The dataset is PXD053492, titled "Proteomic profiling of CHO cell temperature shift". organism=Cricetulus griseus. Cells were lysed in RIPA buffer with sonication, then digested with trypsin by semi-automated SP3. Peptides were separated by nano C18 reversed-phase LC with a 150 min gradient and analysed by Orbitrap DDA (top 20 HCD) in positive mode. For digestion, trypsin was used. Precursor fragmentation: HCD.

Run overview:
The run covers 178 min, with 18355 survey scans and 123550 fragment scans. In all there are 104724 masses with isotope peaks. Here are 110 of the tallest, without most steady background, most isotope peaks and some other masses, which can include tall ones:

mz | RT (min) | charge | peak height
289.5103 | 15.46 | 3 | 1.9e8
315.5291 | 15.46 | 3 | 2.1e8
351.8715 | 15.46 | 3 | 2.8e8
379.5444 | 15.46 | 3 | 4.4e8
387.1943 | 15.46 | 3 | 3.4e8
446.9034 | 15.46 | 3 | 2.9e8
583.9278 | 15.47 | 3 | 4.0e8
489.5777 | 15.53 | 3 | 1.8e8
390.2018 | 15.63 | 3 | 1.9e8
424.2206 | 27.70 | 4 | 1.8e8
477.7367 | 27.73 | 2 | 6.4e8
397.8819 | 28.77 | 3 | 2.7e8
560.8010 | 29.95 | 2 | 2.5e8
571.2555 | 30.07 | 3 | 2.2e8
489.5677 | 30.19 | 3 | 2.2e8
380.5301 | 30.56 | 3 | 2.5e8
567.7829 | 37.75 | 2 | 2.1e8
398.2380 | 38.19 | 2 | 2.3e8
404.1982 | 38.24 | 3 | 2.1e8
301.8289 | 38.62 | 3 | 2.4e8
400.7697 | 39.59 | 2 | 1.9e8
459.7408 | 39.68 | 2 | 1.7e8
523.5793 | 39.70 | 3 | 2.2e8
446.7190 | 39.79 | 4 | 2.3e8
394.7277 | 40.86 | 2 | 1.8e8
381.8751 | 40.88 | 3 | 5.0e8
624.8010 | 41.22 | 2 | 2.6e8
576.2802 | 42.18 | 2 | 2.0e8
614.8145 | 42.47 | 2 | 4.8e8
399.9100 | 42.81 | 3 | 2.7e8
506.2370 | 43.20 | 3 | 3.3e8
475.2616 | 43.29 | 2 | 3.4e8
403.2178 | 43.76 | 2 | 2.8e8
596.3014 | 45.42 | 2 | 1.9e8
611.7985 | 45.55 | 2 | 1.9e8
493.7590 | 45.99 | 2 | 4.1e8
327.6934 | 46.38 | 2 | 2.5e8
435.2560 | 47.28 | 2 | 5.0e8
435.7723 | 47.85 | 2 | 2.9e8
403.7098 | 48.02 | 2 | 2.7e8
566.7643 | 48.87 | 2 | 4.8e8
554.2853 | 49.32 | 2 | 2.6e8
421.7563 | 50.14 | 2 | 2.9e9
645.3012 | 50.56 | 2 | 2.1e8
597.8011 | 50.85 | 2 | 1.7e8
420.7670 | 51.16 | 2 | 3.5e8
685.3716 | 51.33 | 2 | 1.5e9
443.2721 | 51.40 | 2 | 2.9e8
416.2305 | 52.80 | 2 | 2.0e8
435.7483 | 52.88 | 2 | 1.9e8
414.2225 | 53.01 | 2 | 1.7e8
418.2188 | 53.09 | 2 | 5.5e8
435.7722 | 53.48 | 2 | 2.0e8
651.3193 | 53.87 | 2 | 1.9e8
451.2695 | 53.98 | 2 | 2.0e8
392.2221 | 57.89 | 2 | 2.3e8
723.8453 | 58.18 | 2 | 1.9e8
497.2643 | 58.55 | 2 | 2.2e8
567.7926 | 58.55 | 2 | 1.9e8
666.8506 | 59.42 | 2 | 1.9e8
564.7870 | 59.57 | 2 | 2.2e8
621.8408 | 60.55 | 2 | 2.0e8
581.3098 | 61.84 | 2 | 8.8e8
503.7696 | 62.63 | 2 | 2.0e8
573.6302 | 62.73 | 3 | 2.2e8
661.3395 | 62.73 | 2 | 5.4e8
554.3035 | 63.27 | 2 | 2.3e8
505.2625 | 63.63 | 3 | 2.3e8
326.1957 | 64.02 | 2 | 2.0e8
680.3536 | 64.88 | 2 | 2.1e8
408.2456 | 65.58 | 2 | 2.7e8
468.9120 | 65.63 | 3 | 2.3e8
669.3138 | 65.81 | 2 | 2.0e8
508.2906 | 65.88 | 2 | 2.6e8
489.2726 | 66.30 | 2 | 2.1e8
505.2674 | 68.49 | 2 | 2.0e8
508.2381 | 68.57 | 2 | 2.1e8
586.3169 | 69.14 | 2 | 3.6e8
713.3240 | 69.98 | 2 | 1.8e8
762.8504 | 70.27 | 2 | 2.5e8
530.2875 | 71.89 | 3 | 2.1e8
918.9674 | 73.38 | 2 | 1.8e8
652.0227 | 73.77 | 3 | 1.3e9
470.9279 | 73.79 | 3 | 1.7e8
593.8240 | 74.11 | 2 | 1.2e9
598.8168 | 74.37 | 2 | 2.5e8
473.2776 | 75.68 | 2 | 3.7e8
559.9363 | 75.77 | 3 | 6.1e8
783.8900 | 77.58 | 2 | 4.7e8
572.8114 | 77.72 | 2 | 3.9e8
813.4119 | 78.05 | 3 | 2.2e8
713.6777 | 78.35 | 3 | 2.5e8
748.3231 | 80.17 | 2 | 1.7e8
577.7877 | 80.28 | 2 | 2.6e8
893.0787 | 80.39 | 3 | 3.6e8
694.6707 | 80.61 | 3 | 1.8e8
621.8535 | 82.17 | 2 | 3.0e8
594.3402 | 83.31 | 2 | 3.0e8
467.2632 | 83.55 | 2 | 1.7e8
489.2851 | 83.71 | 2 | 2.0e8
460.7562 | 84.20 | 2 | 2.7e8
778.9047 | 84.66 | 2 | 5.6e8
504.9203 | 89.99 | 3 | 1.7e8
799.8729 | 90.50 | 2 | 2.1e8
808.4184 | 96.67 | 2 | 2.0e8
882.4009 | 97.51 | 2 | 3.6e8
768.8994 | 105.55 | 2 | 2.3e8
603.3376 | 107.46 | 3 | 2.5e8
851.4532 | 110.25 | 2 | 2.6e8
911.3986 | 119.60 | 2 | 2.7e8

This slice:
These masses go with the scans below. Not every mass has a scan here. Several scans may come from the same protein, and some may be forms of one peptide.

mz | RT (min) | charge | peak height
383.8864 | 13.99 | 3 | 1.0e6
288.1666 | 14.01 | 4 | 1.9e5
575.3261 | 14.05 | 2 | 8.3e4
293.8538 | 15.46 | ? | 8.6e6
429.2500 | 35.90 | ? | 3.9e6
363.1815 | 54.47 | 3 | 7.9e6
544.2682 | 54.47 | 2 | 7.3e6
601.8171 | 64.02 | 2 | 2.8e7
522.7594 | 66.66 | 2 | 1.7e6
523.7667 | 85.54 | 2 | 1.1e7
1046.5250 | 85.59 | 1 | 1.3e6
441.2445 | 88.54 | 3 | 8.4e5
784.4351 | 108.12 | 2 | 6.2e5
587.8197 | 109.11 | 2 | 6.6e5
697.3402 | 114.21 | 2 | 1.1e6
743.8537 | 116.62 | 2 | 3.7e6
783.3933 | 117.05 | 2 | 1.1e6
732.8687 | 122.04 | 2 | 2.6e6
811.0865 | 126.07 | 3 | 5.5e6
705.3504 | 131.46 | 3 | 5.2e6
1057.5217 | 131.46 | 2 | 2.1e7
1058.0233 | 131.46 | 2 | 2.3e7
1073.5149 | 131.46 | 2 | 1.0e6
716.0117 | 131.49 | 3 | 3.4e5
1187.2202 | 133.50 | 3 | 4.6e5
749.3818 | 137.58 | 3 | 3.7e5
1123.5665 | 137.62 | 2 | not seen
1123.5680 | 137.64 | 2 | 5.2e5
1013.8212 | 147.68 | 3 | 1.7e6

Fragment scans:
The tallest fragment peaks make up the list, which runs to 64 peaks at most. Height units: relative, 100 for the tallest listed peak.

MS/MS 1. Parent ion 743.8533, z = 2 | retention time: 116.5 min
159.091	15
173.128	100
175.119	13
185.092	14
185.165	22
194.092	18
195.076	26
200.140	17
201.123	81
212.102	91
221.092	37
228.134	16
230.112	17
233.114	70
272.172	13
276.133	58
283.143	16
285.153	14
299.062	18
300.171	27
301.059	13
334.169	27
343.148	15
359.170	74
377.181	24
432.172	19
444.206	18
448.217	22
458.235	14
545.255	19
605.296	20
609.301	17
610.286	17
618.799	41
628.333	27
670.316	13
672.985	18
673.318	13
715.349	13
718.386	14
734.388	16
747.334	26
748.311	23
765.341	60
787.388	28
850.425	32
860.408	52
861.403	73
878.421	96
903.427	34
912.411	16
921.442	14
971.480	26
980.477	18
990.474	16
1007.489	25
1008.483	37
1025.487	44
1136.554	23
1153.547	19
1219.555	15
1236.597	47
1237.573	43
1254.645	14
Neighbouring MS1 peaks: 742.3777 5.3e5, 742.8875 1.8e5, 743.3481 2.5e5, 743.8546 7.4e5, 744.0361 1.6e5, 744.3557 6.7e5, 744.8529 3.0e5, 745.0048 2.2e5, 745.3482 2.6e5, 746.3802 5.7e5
Assignments: 878.421 is b8+; 359.170 is int FQT-H2O; 861.403 is b8-NH3+; 233.114 is y2+; 765.341 is b7+; 860.408 is b8-H2O+; 1236.597 is b11-H2O+; 1025.487 is b9+; 1237.573 is b11-NH3+; 221.092 is b2+; 850.425 is a8+; 747.334 is b7-H2O+; 1007.489 is b9-H2O+; 377.181 is int FQT; 748.311 is b7-NH3+; 448.217 is b4+; 1153.547 is b10+; 432.172 is int NTTD; 444.206 is y4-H2O+; 285.153 is int GIN
Interpretation: YGINTTDIFQTVD 99%

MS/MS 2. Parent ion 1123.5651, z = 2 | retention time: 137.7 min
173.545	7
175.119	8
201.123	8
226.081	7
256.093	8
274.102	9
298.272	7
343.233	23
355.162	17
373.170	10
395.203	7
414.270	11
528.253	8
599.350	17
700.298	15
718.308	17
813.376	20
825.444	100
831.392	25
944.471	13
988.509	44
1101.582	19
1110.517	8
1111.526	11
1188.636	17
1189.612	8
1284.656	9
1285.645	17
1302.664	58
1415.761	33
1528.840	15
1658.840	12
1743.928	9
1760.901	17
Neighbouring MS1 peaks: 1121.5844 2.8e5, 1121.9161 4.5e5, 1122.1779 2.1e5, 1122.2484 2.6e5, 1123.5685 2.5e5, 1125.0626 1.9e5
Assignments: 825.444 is y8+; 1302.664 is y12+; 988.509 is y9+; 1415.761 is y13+; 831.392 is b8+; 343.233 is y3+; 813.376 is b8-H2O+; 1101.582 is y10+; 355.162 is b4-H2O+; 1188.636 is y11+; 599.350 is y6+; 718.308 is b7+; 1760.901 is y16+; 1285.645 is y12-NH3+; 700.298 is b7-H2O+; 1528.840 is y14+; 944.471 is b9+; 414.270 is y4+; 373.170 is b4+; 1284.656 is y12-H2O+; 274.102 is b3+; 256.093 is b3-H2O+; 201.123 is int TV
Interpretation: DGTVLCELINSLYPEGQAPVK 99%

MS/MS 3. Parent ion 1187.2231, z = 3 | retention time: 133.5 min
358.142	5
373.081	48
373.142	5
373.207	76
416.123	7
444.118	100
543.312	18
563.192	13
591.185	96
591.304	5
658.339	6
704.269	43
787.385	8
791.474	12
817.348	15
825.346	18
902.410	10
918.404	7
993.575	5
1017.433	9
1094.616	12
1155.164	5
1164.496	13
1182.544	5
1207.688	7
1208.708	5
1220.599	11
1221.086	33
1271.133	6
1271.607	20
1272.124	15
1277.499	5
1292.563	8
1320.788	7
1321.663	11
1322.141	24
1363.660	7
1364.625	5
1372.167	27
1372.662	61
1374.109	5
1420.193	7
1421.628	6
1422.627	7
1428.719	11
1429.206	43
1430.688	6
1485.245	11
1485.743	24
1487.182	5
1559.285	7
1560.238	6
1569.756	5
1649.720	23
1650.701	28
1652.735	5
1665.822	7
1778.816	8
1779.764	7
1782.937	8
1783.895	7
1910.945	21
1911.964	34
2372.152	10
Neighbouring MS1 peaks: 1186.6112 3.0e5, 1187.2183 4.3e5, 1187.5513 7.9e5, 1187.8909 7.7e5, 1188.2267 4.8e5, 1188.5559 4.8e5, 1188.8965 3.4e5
Assignments: none
Interpretation: no peptide assigned

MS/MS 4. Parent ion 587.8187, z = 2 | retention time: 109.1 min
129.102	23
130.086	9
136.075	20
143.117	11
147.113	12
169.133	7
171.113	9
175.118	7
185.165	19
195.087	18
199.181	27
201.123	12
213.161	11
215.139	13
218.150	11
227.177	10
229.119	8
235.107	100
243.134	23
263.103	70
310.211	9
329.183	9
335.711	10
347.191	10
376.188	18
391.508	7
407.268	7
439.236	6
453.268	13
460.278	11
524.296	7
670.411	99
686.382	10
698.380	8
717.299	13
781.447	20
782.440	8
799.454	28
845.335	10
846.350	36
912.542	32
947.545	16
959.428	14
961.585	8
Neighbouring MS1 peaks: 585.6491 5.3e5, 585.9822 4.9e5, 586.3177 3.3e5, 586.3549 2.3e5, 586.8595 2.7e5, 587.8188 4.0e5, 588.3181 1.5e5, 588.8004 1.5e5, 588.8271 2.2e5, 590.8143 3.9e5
Assignments: 235.107 is a2+; 670.411 is y6+; 263.103 is b2+; 912.542 is y8+; 799.454 is y7+; 199.181 is int LL-CO; 129.102 is y1-H2O+; 243.134 is int LE; 781.447 is y7-H2O+; 376.188 is b3+; 215.139 is int LE-CO; 453.268 is int LEPL; 147.113 is y1+; 201.123 is y2-NH3+; 218.150 is y2+; 460.278 is y4+; 347.191 is y3+; 335.711 is y6++; 227.177 is int LL; 130.086 is y1-NH3+; 329.183 is y3-H2O+; 782.440 is y7-NH3+
Interpretation: DFLEPLLEAK 99%

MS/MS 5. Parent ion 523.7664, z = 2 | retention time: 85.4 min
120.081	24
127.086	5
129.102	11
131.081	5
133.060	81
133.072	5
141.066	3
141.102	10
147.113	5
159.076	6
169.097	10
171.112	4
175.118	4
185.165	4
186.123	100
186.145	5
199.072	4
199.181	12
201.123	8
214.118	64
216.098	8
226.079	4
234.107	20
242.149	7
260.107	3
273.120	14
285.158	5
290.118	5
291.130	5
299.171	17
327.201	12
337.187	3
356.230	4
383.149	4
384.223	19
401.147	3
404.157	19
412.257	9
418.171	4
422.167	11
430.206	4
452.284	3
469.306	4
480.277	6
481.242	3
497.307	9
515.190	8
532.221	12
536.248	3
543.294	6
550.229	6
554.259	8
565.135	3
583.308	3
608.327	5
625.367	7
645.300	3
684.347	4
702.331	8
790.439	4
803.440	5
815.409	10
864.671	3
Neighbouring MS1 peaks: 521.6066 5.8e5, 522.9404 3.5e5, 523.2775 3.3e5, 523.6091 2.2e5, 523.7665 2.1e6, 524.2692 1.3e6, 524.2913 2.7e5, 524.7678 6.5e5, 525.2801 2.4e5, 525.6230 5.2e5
Assignments: 186.123 is a2+; 133.060 is y1+; 214.118 is b2+; 234.107 is y2+; 404.157 is y4-H2O+; 384.223 is b4+; 299.171 is int GLQ; 273.120 is y3-H2O+; 327.201 is b3+; 532.221 is y5-H2O+; 422.167 is y4+; 815.409 is y8-H2O+; 412.257 is int IGLQ; 497.307 is b5+; 216.098 is y2-H2O+; 702.331 is y7-H2O+; 625.367 is b6+; 242.149 is int LQ; 550.229 is y5+; 159.076 is int GT; 480.277 is b5-NH3+; 291.130 is y3+; 131.081 is int GT-CO; 290.118 is int MGT; 171.112 is int IG; 356.230 is a4+; 418.171 is int QMGT; 645.300 is y6-H2O+; 260.107 is int QM; 141.066 is int GT-H2O
Interpretation: NVIGLQMGTN 99%

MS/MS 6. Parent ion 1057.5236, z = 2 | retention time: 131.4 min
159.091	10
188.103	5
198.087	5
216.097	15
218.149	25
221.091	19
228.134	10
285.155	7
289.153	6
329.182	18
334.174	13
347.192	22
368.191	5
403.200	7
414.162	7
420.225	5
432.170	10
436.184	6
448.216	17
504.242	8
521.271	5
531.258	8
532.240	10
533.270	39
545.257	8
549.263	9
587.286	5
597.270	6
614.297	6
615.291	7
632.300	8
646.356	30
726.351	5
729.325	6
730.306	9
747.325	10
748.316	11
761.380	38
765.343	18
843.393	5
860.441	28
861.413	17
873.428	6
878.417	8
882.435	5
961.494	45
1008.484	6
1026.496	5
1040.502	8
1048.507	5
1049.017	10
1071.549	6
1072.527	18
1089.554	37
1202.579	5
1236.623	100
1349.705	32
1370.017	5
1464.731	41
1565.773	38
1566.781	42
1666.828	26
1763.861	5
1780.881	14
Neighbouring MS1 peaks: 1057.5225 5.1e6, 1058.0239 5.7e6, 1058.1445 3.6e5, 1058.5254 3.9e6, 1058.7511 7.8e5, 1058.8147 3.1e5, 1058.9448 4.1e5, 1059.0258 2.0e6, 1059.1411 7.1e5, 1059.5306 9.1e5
Against scan 1, the neutral mass is about 627.34 Da heavier. The peaks in common include scan 1's b2+, b4+, b7+ and b8+. Moved by the same mass: scan 1's y2+ to 860.441 (y7+ here).
Assignments: 1236.623 is y10+; 961.494 is y8+; 1566.781 is y13+ iso1; 1464.731 is y12+; 533.270 is y4+; 1565.773 is y13+; 761.380 is y6+; 1089.554 is y9+; 1349.705 is y11+; 646.356 is y5+; 860.441 is y7+; 1666.828 is y14+; 218.149 is y2+; 347.192 is y3+; 221.091 is b2+; 765.343 is b7+; 1072.527 is y9-NH3+; 329.182 is y3-H2O+; 448.216 is b4+; 216.097 is int NT; 1780.881 is y15+; 334.174 is b3+; 748.316 is b7-NH3+; 747.325 is b7-H2O+; 432.170 is int NTTD; 228.134 is int IN; 532.240 is b5-NH3+; 1049.017 is prec-NH3++; 159.091 is imm(W); 549.263 is b5+; 632.300 is b6-H2O+; 878.417 is b8+; 504.242 is int DIFQ; 531.258 is b5-H2O+; 285.155 is int GIN; 1071.549 is y9-H2O+; 1048.507 is prec-H2O++; 882.435 is y15-NH3++; 188.103 is int NT-CO; 1763.861 is y15-NH3+; 521.271 is a5+; 420.225 is a4+; 198.087 is int NT-H2O
Interpretation: YGINTTDIFQTVDLWEAK 99%

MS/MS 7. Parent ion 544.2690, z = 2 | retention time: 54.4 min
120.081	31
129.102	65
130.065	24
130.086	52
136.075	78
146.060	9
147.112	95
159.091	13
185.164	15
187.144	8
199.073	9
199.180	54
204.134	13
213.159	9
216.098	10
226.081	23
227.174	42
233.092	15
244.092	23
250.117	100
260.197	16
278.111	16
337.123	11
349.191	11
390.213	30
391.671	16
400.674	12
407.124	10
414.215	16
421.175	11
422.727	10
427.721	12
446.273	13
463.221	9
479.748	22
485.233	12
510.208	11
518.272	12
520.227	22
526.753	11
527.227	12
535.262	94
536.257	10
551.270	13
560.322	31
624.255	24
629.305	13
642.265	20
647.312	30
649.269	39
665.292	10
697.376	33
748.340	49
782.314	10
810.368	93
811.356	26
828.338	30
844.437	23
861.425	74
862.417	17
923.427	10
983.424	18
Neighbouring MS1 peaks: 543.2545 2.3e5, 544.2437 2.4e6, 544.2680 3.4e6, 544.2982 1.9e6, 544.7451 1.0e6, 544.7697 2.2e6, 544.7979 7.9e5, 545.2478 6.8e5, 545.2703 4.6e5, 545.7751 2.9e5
Assignments: 147.112 is y1+; 535.262 is prec-H2O++; 129.102 is y1-H2O+; 130.086 is y1-NH3+; 697.376 is y5+; 560.322 is y4+; 120.081 is imm(F); 828.338 is b6+; 624.255 is b5-H2O+; 244.092 is b2+; 226.081 is b2-H2O+; 844.437 is y6+; 479.748 is y7++; 642.265 is b5+; 414.215 is y6-NH3++; 260.197 is y2+; 159.091 is imm(W); 446.273 is y3+; 551.270 is int HNWL; 349.191 is y5++; 510.208 is b4-H2O+; 422.727 is y6++; 923.427 is b7-H2O+; 216.098 is a2+
Interpretation: ENFHNWLK 99%

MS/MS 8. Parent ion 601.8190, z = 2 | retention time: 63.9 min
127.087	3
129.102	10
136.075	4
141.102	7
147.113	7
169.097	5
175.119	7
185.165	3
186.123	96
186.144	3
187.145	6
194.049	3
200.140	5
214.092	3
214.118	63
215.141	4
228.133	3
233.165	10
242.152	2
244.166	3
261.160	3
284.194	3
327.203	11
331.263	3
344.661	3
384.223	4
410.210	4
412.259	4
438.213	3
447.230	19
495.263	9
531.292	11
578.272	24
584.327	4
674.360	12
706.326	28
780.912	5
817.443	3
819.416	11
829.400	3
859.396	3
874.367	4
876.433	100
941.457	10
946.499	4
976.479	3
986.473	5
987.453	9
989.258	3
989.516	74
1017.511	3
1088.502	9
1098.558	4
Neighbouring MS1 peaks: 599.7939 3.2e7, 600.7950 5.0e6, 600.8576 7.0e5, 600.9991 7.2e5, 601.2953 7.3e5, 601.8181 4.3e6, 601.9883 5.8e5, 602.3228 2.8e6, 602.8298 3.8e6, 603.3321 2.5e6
Compared with scan 5, the neutral mass is about 156.11 Da heavier. Shared peaks include that scan's b2+, b3+ and b4+. Shifted by that mass: that scan's y3+ to 447.230 (y4+ here), y4+ to 578.272 (y5+ here), y5+ to 706.326 (y6+ here).
Assignments: 876.433 is y8+; 186.123 is a2+; 989.516 is y9+; 214.118 is b2+; 706.326 is y6+; 578.272 is y5+; 447.230 is y4+; 819.416 is y7+; 327.203 is b3+; 495.263 is y9++; 175.119 is y1+; 410.210 is y7++; 384.223 is b4+; 344.661 is y6-H2O++; 284.194 is int IGL
Interpretation: NVIGLQMGTNR 99%

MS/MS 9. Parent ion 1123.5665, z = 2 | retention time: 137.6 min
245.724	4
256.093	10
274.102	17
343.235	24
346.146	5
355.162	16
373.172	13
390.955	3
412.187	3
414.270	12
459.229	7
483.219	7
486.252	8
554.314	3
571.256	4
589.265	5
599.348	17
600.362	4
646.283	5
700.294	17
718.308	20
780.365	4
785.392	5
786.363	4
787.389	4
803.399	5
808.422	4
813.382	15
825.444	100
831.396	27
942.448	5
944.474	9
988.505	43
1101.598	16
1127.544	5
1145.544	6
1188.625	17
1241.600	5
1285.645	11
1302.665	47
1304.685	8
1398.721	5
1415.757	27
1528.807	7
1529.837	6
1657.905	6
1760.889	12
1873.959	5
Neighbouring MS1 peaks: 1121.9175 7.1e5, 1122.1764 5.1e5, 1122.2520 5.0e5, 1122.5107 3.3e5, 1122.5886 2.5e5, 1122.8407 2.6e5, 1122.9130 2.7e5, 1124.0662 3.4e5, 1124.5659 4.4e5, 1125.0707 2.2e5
The same precursor as scan 2 and at about the same time. Recurring here: that scan's y8+, y9+, y10+, y11+, y12+, y13+, y14+ and y16+.
Assignments: 825.444 is y8+; 1302.665 is y12+; 988.505 is y9+; 1415.757 is y13+; 831.396 is b8+; 343.235 is y3+; 718.308 is b7+; 700.294 is b7-H2O+; 1188.625 is y11+; 599.348 is y6+; 274.102 is b3+; 1101.598 is y10+; 355.162 is b4-H2O+; 813.382 is b8-H2O+; 373.172 is b4+; 414.270 is y4+; 1760.889 is y16+; 1285.645 is y12-NH3+; 256.093 is b3-H2O+; 944.474 is b9+; 486.252 is b5+; 1528.807 is y14+; 483.219 is int PEGQA; 459.229 is int LCEL; 1657.905 is y15+; 1145.544 is b11+; 1127.544 is b11-H2O+; 1873.959 is y17+; 1398.721 is y13-NH3+; 589.265 is b6+; 803.399 is a8+; 1241.600 is b12-NH3+; 808.422 is y8-NH3+; 571.256 is b6-H2O+
Interpretation: DGTVLCELINSLYPEGQAPVK 99%

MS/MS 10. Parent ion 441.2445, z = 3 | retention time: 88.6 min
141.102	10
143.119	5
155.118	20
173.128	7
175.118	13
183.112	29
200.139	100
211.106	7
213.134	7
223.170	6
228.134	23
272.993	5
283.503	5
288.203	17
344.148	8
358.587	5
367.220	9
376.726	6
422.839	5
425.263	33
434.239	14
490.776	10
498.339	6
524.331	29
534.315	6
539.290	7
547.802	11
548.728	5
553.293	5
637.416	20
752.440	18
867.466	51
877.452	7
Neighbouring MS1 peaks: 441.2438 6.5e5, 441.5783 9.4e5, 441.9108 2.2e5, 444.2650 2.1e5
Assignments: 200.139 is a2+; 867.466 is y7+; 425.263 is y3+; 524.331 is y4+; 228.134 is b2+; 637.416 is y5+; 752.440 is y6+; 288.203 is y2+; 434.239 is y7++; 175.118 is y1+; 547.802 is y9++; 490.776 is y8++; 344.148 is int LDD; 213.134 is y3++; 211.106 is b2-NH3+; 539.290 is y9-NH3++; 376.726 is y6++
Interpretation: NLNLDDIVHIR 99%

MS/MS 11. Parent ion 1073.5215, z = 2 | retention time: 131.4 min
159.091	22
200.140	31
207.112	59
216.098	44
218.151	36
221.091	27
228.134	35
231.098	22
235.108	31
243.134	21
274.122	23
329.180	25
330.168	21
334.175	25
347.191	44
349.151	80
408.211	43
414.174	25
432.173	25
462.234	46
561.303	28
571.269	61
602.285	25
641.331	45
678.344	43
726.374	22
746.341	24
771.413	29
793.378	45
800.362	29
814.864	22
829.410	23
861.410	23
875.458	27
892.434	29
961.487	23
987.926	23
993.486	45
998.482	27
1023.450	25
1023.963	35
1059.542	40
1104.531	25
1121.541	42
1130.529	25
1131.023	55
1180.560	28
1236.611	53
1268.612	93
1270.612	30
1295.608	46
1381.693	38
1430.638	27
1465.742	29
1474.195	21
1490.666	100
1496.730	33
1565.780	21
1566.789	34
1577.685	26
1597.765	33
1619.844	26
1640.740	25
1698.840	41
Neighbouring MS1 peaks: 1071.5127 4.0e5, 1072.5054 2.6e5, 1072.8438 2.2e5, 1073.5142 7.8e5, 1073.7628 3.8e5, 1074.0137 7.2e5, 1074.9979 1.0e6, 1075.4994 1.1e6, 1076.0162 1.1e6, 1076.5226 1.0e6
Relative to scan 6, the neutral mass is about 32.00 Da heavier. Shared peaks include that scan's b2+, b3+, y2+ and y3+. Shifted by that mass: scan 6's y5+ to 678.344, y6+ to 793.378, y7+ to 892.434, y8+ to 993.486, y9+ to 1121.541.
Assignments: 1268.612 is y10+; 993.486 is y8+; 793.378 is y6+; 347.191 is y3+; 678.344 is y5+; 1121.541 is y9+; 1698.840 is y14+; 1381.693 is y11+; 218.151 is y2+; 1496.730 is y12+; 1597.765 is y13+; 200.140 is y2-H2O+; 892.434 is y7+; 221.091 is b2+; 432.173 is int NTTD; 1104.531 is y9-NH3+; 329.180 is y3-H2O+; 334.175 is b3+; 159.091 is imm(W); 330.168 is y3-NH3+
Interpretation: YGINTTDIFQTVDLW[+31.9898]EAK 90%

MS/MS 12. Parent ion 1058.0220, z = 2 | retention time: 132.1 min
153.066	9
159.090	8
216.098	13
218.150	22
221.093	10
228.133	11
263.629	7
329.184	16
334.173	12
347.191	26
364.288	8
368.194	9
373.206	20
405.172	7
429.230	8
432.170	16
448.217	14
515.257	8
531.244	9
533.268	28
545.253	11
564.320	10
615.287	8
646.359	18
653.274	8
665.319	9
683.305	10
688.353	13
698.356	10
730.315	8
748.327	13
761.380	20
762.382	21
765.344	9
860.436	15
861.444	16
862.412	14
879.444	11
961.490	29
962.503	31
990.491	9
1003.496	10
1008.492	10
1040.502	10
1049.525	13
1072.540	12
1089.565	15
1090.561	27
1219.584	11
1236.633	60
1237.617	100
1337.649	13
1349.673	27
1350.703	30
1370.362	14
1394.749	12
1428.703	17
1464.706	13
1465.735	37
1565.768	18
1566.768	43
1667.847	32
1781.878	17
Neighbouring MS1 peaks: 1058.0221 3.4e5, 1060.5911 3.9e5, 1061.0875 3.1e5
Compared with scan 6, the neutral mass is about 1.00 Da heavier. The peaks in common include that scan's b7+, y2+, y3+, y4+, y5+, y6+, y7+ and y8+. Moved by the same mass: that scan's y9+ to 1090.561, y10+ to 1237.617, y11+ to 1350.703, y12+ to 1465.735, y13+ to 1566.768.
Assignments: 1237.617 is y10+; 1566.768 is y13+; 1465.735 is y12+; 1667.847 is y14+; 1350.703 is y11+; 961.490 is y8+; 533.268 is y4+; 1090.561 is y9+; 347.191 is y3+; 218.150 is y2+; 761.380 is y6+; 646.359 is y5+; 1565.768 is b14-NH3+; 1781.878 is y15+; 432.170 is int NTTD; 861.444 is y7+ iso1; 329.184 is y3-H2O+; 860.436 is y7+; 448.217 is b4+; 1049.525 is prec-NH3++; 748.327 is b7-NH3+; 216.098 is int NT; 1337.649 is b12-NH3+; 334.173 is b3+; 1072.540 is y9-H2O+; 1219.584 is y10-H2O+; 228.133 is int IN; 221.093 is b2+; 765.344 is b7+; 515.257 is y4-H2O+; 159.090 is imm(W)
Interpretation: YGINTTDIFQ[+0.9840]TVDLWEAK 70%; YGINTTDIFQTVDLWEAK at M+1 10%

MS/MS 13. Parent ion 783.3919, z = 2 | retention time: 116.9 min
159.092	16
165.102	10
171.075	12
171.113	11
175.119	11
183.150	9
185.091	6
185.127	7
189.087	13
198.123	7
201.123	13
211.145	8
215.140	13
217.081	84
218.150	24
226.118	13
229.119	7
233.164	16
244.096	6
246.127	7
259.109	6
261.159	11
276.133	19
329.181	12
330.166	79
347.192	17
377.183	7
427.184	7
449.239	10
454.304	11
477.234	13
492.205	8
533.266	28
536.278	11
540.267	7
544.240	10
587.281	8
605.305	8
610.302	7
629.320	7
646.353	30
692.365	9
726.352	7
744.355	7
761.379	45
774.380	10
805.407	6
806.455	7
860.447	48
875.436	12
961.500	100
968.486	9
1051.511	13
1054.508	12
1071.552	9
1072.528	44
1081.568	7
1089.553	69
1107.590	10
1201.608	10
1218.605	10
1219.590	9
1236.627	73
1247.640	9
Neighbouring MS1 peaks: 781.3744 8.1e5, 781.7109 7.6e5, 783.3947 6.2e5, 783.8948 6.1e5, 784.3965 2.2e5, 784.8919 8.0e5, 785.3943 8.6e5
Compared with scan 6, this peptide measures about 548.26 Da lighter. Shared peaks include scan 6's y3+, y4+, y5+, y6+, y7+, y8+, y9+ and y10+. Moved by the same mass: scan 6's b7+ to 217.081 (b2+ here).
Assignments: 961.500 is y8+; 217.081 is b2+; 330.166 is b3+; 1236.627 is y10+; 1089.553 is y9+; 860.447 is y7+; 761.379 is y6+; 1072.528 is y9-NH3+; 646.353 is y5+; 533.266 is y4+; 218.150 is y2+; 276.133 is int FQ; 347.192 is y3+; 233.164 is int IF-CO; 159.092 is imm(W); 477.234 is b4+; 201.123 is y2-NH3+; 189.087 is a2+; 329.181 is y3-H2O+; 261.159 is int IF; 536.278 is y9-H2O++; 1218.605 is y10-H2O+; 774.380 is prec-H2O++; 544.240 is int DLWE; 449.239 is a4+; 1071.552 is y9-H2O+; 1219.590 is b10+; 587.281 is b5-H2O+; 610.302 is y10-NH3++; 377.183 is int FQT; 744.355 is y6-NH3+; 629.320 is y5-NH3+; 229.119 is int DI; 805.407 is b7+
Interpretation: TDIFQTVDLWEAK 99%

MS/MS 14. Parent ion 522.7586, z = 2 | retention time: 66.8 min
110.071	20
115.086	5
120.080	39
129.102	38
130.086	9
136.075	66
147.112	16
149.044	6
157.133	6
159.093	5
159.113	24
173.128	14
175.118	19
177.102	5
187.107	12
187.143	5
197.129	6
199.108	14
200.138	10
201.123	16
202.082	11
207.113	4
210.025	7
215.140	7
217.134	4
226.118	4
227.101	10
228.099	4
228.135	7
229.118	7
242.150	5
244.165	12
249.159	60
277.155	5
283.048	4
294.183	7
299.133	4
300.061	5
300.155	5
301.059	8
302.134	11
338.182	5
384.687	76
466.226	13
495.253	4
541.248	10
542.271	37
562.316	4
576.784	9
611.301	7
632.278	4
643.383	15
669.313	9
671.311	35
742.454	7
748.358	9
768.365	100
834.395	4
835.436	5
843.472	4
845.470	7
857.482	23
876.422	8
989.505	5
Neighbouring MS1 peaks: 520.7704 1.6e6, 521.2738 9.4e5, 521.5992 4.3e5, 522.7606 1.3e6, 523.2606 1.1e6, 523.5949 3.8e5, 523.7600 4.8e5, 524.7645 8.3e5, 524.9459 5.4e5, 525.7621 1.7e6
Assignments: 768.365 is y6+; 384.687 is y6++; 136.075 is imm(Y); 249.159 is a2+; 120.080 is imm(F); 542.271 is y4+; 671.311 is y5+; 175.118 is y1+; 199.108 is int PE-CO; 227.101 is int PE; 277.155 is b2+; 338.182 is y2+
Interpretation: YIPEGFYR 75%

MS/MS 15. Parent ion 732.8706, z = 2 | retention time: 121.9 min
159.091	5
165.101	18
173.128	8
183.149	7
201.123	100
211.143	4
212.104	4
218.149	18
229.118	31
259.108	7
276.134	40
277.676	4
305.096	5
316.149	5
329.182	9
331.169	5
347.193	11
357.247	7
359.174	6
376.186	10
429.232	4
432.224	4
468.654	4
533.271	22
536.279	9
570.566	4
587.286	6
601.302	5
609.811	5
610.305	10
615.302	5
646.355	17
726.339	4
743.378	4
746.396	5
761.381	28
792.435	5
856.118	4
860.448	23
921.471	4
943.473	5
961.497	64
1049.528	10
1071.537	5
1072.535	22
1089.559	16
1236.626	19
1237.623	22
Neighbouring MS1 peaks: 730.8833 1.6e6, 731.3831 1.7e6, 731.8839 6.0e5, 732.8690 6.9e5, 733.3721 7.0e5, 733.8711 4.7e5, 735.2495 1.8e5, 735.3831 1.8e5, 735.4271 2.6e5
Against scan 13, this peptide measures about 101.04 Da lighter. Shared peaks include scan 13's y3+, y4+, y5+, y6+, y7+, y8+, y9+ and y10+. Shifted by that mass: that scan's b3+ to 229.118 (b2+ here), b4+ to 376.186 (b3+ here).
Assignments: 201.123 is a2+; 961.497 is y8+; 276.134 is int FQ; 229.118 is b2+; 761.381 is y6+; 860.448 is y7+; 1072.535 is y9-NH3+; 1237.623 is y10+ iso1; 533.271 is y4+; 1236.626 is y10+; 218.149 is y2+; 646.355 is y5+; 1089.559 is y9+; 347.193 is y3+; 376.186 is b3+; 610.305 is y10-NH3++; 329.182 is y3-H2O+; 536.279 is y9-H2O++; 587.286 is b5-H2O+; 609.811 is y10-H2O++; 1071.537 is y9-H2O+; 316.149 is int TVD; 159.091 is imm(W); 429.232 is int TVDL
Interpretation: DIFQTVDLWEAK 99%

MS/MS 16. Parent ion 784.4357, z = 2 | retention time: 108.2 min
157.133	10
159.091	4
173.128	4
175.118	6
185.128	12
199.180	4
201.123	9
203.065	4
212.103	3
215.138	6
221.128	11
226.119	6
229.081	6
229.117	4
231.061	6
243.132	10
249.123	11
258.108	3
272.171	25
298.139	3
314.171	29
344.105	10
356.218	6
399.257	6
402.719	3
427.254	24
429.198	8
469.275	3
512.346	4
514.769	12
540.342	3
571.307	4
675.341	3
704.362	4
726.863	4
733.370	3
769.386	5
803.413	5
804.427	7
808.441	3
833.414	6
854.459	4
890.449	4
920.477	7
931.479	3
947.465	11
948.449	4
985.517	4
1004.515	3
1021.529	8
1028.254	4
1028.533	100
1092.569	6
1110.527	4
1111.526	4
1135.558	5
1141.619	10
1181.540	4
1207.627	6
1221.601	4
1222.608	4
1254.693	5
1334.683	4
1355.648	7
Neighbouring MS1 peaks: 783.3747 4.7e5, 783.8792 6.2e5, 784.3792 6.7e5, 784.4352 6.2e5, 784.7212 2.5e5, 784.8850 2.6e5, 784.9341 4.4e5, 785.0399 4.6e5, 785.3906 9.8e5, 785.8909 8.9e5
Assignments: 1028.533 is y9+; 314.171 is b3+; 427.254 is b4+; 514.769 is y9++; 185.128 is b2+; 157.133 is a2+; 243.132 is int LE; 1141.619 is y10+; 201.123 is int VE-CO; 226.119 is int PQ; 356.218 is int LEL; 175.118 is y1+; 399.257 is a4+; 215.138 is int LE-CO; 803.413 is y7+; 1254.693 is y11+; 571.307 is y10++; 704.362 is y6+; 512.346 is a5+; 229.117 is int VE; 540.342 is b5+; 931.479 is y8+
Interpretation: ALELLPQVEDVVSR 99%

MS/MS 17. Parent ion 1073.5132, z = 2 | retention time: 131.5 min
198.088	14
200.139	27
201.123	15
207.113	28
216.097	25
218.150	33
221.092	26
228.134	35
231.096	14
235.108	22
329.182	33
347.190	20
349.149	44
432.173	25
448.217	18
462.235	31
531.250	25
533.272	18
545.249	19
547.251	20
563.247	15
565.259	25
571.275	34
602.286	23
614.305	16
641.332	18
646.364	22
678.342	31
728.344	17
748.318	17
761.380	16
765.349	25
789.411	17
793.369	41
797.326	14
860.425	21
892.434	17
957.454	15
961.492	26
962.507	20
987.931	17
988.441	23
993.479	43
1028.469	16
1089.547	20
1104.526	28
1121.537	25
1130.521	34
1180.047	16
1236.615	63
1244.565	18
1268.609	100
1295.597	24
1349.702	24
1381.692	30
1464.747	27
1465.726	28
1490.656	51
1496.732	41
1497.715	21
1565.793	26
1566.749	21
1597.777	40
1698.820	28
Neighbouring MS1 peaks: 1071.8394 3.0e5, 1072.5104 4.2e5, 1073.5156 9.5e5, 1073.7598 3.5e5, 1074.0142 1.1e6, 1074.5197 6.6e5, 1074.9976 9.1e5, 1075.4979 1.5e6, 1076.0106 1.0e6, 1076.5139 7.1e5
Same precursor as scan 11 and at about the same time. Recurring here: scan 11's y7+, y8+, y9+, y10+, y11+, y12+, y13+ and y14+.
Assignments: 1268.609 is y10+; 993.479 is y8+; 1496.732 is y12+; 793.369 is y6+; 1597.777 is y13+; 228.134 is int IN; 329.182 is y3-H2O+; 218.150 is y2+; 678.342 is y5+; 1381.692 is y11+; 1698.820 is y14+; 1104.526 is y9-NH3+; 200.139 is y2-H2O+; 221.092 is b2+; 432.173 is int NTTD; 565.259 is y4+; 216.097 is int NT; 531.250 is b5-H2O+; 1121.537 is y9+; 765.349 is b7+; 860.425 is b8-H2O+; 347.190 is y3+; 547.251 is y4-H2O+; 448.217 is b4+; 748.318 is b7-NH3+; 892.434 is y7+; 201.123 is y2-NH3+; 198.088 is int NT-H2O
Interpretation: YGINTTDIFQTVDLW[+31.9898]EAK 90%

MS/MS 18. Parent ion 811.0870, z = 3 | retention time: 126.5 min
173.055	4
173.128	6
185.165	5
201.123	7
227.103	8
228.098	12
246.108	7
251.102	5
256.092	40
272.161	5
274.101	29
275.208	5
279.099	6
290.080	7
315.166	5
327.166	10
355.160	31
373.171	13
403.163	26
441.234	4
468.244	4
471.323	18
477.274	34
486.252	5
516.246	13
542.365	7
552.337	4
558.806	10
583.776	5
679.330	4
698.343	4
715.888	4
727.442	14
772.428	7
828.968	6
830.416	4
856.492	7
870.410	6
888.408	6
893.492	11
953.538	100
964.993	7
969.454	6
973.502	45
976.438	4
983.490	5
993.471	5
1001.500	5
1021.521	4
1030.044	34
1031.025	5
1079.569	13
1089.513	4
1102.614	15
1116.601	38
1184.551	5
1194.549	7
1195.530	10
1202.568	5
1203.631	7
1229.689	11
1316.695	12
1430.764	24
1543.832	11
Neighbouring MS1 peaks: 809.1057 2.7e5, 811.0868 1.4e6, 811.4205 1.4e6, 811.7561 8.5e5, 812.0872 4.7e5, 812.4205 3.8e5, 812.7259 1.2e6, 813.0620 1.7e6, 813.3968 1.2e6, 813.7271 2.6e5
Relative to scan 9, this peptide measures about 185.12 Da heavier. The peaks in common include scan 9's b3+, b4+ and b5+.
Assignments: 953.538 is y9+; 973.502 is y17++; 256.092 is b3-H2O+; 1116.601 is y10+; 1030.044 is y18++; 477.274 is y9++; 355.160 is b4-H2O+; 274.101 is b3+; 403.163 is int LC[+57.0215]E; 1430.764 is y13+; 471.323 is y4+; 727.442 is y7+; 373.171 is b4+; 1079.569 is y19++; 516.246 is int LC[+57.0215]EL; 1316.695 is y12+; 893.492 is y16++; 1229.689 is y11+; 1543.832 is y14+; 558.806 is y10++; 227.103 is int PE; 856.492 is y8+; 964.993 is y17-NH3++; 290.080 is int C[+57.0215]E; 246.108 is a3+; 201.123 is int TV; 772.428 is y14++; 542.365 is y5+; 870.410 is b8-H2O+; 173.128 is int TV-CO; 888.408 is b8+; 828.968 is y15++; 275.208 is y2+; 1001.500 is b9+; 983.490 is b9-H2O+; 486.252 is b5+; 1202.568 is b11+; 1184.551 is b11-H2O+; 315.166 is int INS; 715.888 is y13++; 1021.521 is y18-NH3++; 173.055 is b2+; 468.244 is b5-H2O+
Interpretation: DGTVLC[+57.0215]ELINSLYPEGQAPVKK 99%

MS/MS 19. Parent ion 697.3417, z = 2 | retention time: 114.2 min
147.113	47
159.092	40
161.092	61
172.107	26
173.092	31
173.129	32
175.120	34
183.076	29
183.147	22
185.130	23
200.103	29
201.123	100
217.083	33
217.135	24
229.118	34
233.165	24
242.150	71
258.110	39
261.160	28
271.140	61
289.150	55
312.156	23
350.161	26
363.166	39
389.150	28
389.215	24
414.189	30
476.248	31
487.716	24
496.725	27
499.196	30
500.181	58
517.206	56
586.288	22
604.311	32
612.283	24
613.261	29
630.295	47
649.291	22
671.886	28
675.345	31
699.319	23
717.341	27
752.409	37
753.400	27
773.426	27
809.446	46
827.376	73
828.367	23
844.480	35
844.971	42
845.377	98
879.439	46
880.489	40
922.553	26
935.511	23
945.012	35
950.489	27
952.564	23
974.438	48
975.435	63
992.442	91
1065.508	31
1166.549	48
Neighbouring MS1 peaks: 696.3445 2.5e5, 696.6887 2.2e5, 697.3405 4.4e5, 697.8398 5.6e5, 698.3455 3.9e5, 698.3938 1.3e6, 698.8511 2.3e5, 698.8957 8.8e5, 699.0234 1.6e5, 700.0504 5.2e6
Assignments: 845.377 is b7+; 992.442 is b8+; 827.376 is b7-H2O+; 975.435 is b8-NH3+; 161.092 is y2+; 271.140 is y3-H2O+; 500.181 is b4-NH3+; 517.206 is b4+; 289.150 is y3+; 974.438 is b8-H2O+; 630.295 is b5+; 363.166 is int SQF; 476.248 is int ISQF; 499.196 is b4-H2O+; 613.261 is b5-NH3+; 389.150 is b3+; 612.283 is b5-H2O+; 389.215 is int QFL; 828.367 is b7-NH3+; 699.319 is b6-H2O+
Interpretation: QMEQISQFLQAA 99%

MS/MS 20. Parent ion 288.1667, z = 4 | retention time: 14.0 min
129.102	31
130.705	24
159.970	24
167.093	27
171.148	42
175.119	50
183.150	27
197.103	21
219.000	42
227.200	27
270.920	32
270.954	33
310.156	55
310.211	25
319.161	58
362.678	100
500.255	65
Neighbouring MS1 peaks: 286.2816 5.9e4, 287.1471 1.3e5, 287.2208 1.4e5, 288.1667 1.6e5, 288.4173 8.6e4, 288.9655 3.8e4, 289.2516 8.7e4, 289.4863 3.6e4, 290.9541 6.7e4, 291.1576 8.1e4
Assignments: 362.678 is y6++; 500.255 is y4+; 319.161 is y5++; 310.156 is y5-H2O++; 175.119 is y1+; 310.211 is b3-NH3+
Interpretation: KVVVSHSTHR 90%

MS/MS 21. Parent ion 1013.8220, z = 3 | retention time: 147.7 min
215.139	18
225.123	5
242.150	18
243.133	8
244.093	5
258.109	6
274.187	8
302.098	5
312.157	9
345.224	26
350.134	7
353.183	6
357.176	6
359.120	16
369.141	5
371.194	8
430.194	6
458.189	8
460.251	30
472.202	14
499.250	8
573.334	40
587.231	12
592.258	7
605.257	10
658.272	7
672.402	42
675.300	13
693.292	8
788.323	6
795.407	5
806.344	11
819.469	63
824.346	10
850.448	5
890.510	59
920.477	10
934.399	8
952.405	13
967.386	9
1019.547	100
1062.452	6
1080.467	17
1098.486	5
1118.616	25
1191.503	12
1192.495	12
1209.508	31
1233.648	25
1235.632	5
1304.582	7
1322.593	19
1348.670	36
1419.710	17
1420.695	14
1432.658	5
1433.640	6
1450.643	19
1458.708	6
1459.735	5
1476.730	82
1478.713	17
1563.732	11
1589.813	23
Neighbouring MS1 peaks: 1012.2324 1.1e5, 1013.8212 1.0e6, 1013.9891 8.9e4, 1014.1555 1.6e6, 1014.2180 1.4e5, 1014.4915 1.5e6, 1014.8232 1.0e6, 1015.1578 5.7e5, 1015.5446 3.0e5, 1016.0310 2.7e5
Assignments: 1019.547 is y9+; 1476.730 is y14+; 819.469 is y7+; 890.510 is y8+; 672.402 is y6+; 573.334 is y5+; 1348.670 is y12+; 1209.508 is b10+; 460.251 is y4+; 345.224 is y3+; 1233.648 is y11+; 1118.616 is y10+; 1589.813 is y15+; 1322.593 is b11+; 1450.643 is b12+; 215.139 is a2+; 242.150 is int LQ; 1419.710 is y13+; 1080.467 is b9+; 359.120 is int GADD; 952.405 is b8+; 675.300 is b6-H2O+; 1191.503 is b10-H2O+; 806.344 is b7-H2O+; 1563.732 is b13+; 824.346 is b7+; 312.157 is b3-H2O+; 499.250 is int QQEL; 934.399 is b8-H2O+; 243.133 is b2+; 274.187 is y2+; 371.194 is int QEL; 592.258 is b5+; 1304.582 is b11-H2O+; 350.134 is int SFD; 1062.452 is b9-H2O+; 1458.708 is y14-H2O+; 357.176 is int IGAD; 258.109 is int QE; 353.183 is int QEL-H2O; 244.093 is int GAD; 225.123 is b2-H2O+; 302.098 is int ADD; 795.407 is y15++
Interpretation: EISFDTMQQELQIGADDVEAFVIDAVR 99%

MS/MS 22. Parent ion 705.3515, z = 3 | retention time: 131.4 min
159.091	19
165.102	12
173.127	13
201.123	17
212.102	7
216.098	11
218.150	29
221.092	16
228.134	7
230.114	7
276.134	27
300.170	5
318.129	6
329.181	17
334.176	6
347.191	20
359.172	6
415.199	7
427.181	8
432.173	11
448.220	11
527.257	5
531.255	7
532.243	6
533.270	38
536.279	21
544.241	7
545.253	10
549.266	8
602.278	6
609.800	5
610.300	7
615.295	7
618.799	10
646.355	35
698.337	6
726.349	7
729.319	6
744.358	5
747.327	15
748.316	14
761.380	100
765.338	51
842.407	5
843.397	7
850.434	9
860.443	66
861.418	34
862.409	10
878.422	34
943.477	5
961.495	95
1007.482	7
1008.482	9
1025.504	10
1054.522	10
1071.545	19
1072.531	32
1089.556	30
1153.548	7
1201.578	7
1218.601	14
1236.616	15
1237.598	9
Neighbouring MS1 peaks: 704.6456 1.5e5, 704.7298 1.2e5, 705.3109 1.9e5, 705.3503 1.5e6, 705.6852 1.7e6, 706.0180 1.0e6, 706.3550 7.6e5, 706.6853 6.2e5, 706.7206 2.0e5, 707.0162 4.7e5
Same neutral mass as scan 6, in a different charge state and at about the same time. The peaks in common include that scan's y3+, y4+, y5+, y6+, y7+, y8+, y9+ and y10+.
Assignments: 761.380 is y6+; 961.495 is y8+; 860.443 is y7+; 765.338 is b7+; 533.270 is y4+; 646.355 is y5+; 878.422 is b8+; 1072.531 is y9-NH3+; 1089.556 is y9+; 218.150 is y2+; 276.134 is int FQ; 536.279 is y9-H2O++; 347.191 is y3+; 159.091 is imm(W); 1071.545 is y9-H2O+; 329.181 is y3-H2O+; 201.123 is y2-NH3+; 221.092 is b2+; 1236.616 is y10+; 747.327 is b7-H2O+; 748.316 is b7-NH3+; 1218.601 is y10-H2O+; 216.098 is int NT; 432.173 is int NTTD; 448.220 is b4+; 549.266 is b5+; 610.300 is y10-NH3++; 212.102 is int QT-H2O; 230.114 is int QT; 415.199 is int DLW; 531.255 is b5-H2O+; 1153.548 is b10+; 228.134 is int IN; 544.241 is int DLWE; 1007.482 is b9-H2O+; 318.129 is int TTD; 334.176 is b3+; 532.243 is b5-NH3+; 744.358 is y6-NH3+; 943.477 is y8-H2O+; 300.170 is int LW
Interpretation: YGINTTDIFQTVDLWEAK 99%

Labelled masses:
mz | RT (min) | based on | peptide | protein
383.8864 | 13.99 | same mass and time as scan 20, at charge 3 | KVVVSHSTHR | Eif3m
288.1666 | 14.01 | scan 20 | KVVVSHSTHR | Eif3m
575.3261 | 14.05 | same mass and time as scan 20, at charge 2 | KVVVSHSTHR | Eif3m
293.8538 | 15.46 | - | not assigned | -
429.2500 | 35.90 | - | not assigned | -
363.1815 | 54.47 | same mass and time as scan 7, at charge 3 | ENFHNWLK | Tagln2
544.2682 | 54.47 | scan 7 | ENFHNWLK | Tagln2
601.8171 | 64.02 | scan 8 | NVIGLQMGTNR | Tagln2
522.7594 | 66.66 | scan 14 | YIPEGFYR (uncertain) | Abhd10, if the peptide is right
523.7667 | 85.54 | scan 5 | NVIGLQMGTN | Tagln2
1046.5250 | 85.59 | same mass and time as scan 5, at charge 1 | NVIGLQMGTN | Tagln2
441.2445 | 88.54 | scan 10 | NLNLDDIVHIR | Neuronal acetylcholine receptor subunit alpha-10 (A0A061IG84)
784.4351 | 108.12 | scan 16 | ALELLPQVEDVVSR | Ikbkb
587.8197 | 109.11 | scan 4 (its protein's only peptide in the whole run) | DFLEPLLEAK | Adal (rests on one peptide)
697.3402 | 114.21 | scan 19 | QMEQISQFLQAA | Tagln2
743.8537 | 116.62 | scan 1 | YGINTTDIFQTVD | Tagln2
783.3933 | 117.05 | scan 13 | TDIFQTVDLWEAK | Tagln2
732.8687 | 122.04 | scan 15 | DIFQTVDLWEAK | Tagln2
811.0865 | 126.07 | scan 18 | DGTVLC[+57.0215]ELINSLYPEGQAPVKK | Tagln2
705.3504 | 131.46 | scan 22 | YGINTTDIFQTVDLWEAK | Tagln2
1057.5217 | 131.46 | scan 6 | YGINTTDIFQTVDLWEAK | Tagln2
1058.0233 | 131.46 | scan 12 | YGINTTDIFQ[+0.9840]TVDLWEAK (uncertain) | Tagln2
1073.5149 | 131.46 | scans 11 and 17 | YGINTTDIFQTVDLW[+31.9898]EAK | Tagln2
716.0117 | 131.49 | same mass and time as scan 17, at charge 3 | YGINTTDIFQTVDLW[+31.9898]EAK | Tagln2
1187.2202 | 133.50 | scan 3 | not assigned | -
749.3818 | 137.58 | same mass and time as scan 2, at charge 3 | DGTVLCELINSLYPEGQAPVK | Tagln2
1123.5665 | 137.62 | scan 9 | DGTVLCELINSLYPEGQAPVK | Tagln2
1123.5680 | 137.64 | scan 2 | DGTVLCELINSLYPEGQAPVK | Tagln2
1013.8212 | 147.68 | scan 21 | EISFDTMQQELQIGADDVEAFVIDAVR | Eif3m

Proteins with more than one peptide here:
- Scans 1, 2, 5, 6, 7, 8, 9, 11, 12, 13, 15, 17, 18, 19 and 22: 10 peptides of Transgelin (Tagln2, G3H7Z2). These scans cover residues 50-79, 89-100, 103-120 and 172-182 of its 199 residues.
- Scans 20 and 21: 2 peptides of Eukaryotic translation initiation factor 3 subunit M (Eif3m, G3GZB1). These scans cover residues 291-317 and 331-340 of its 374 residues.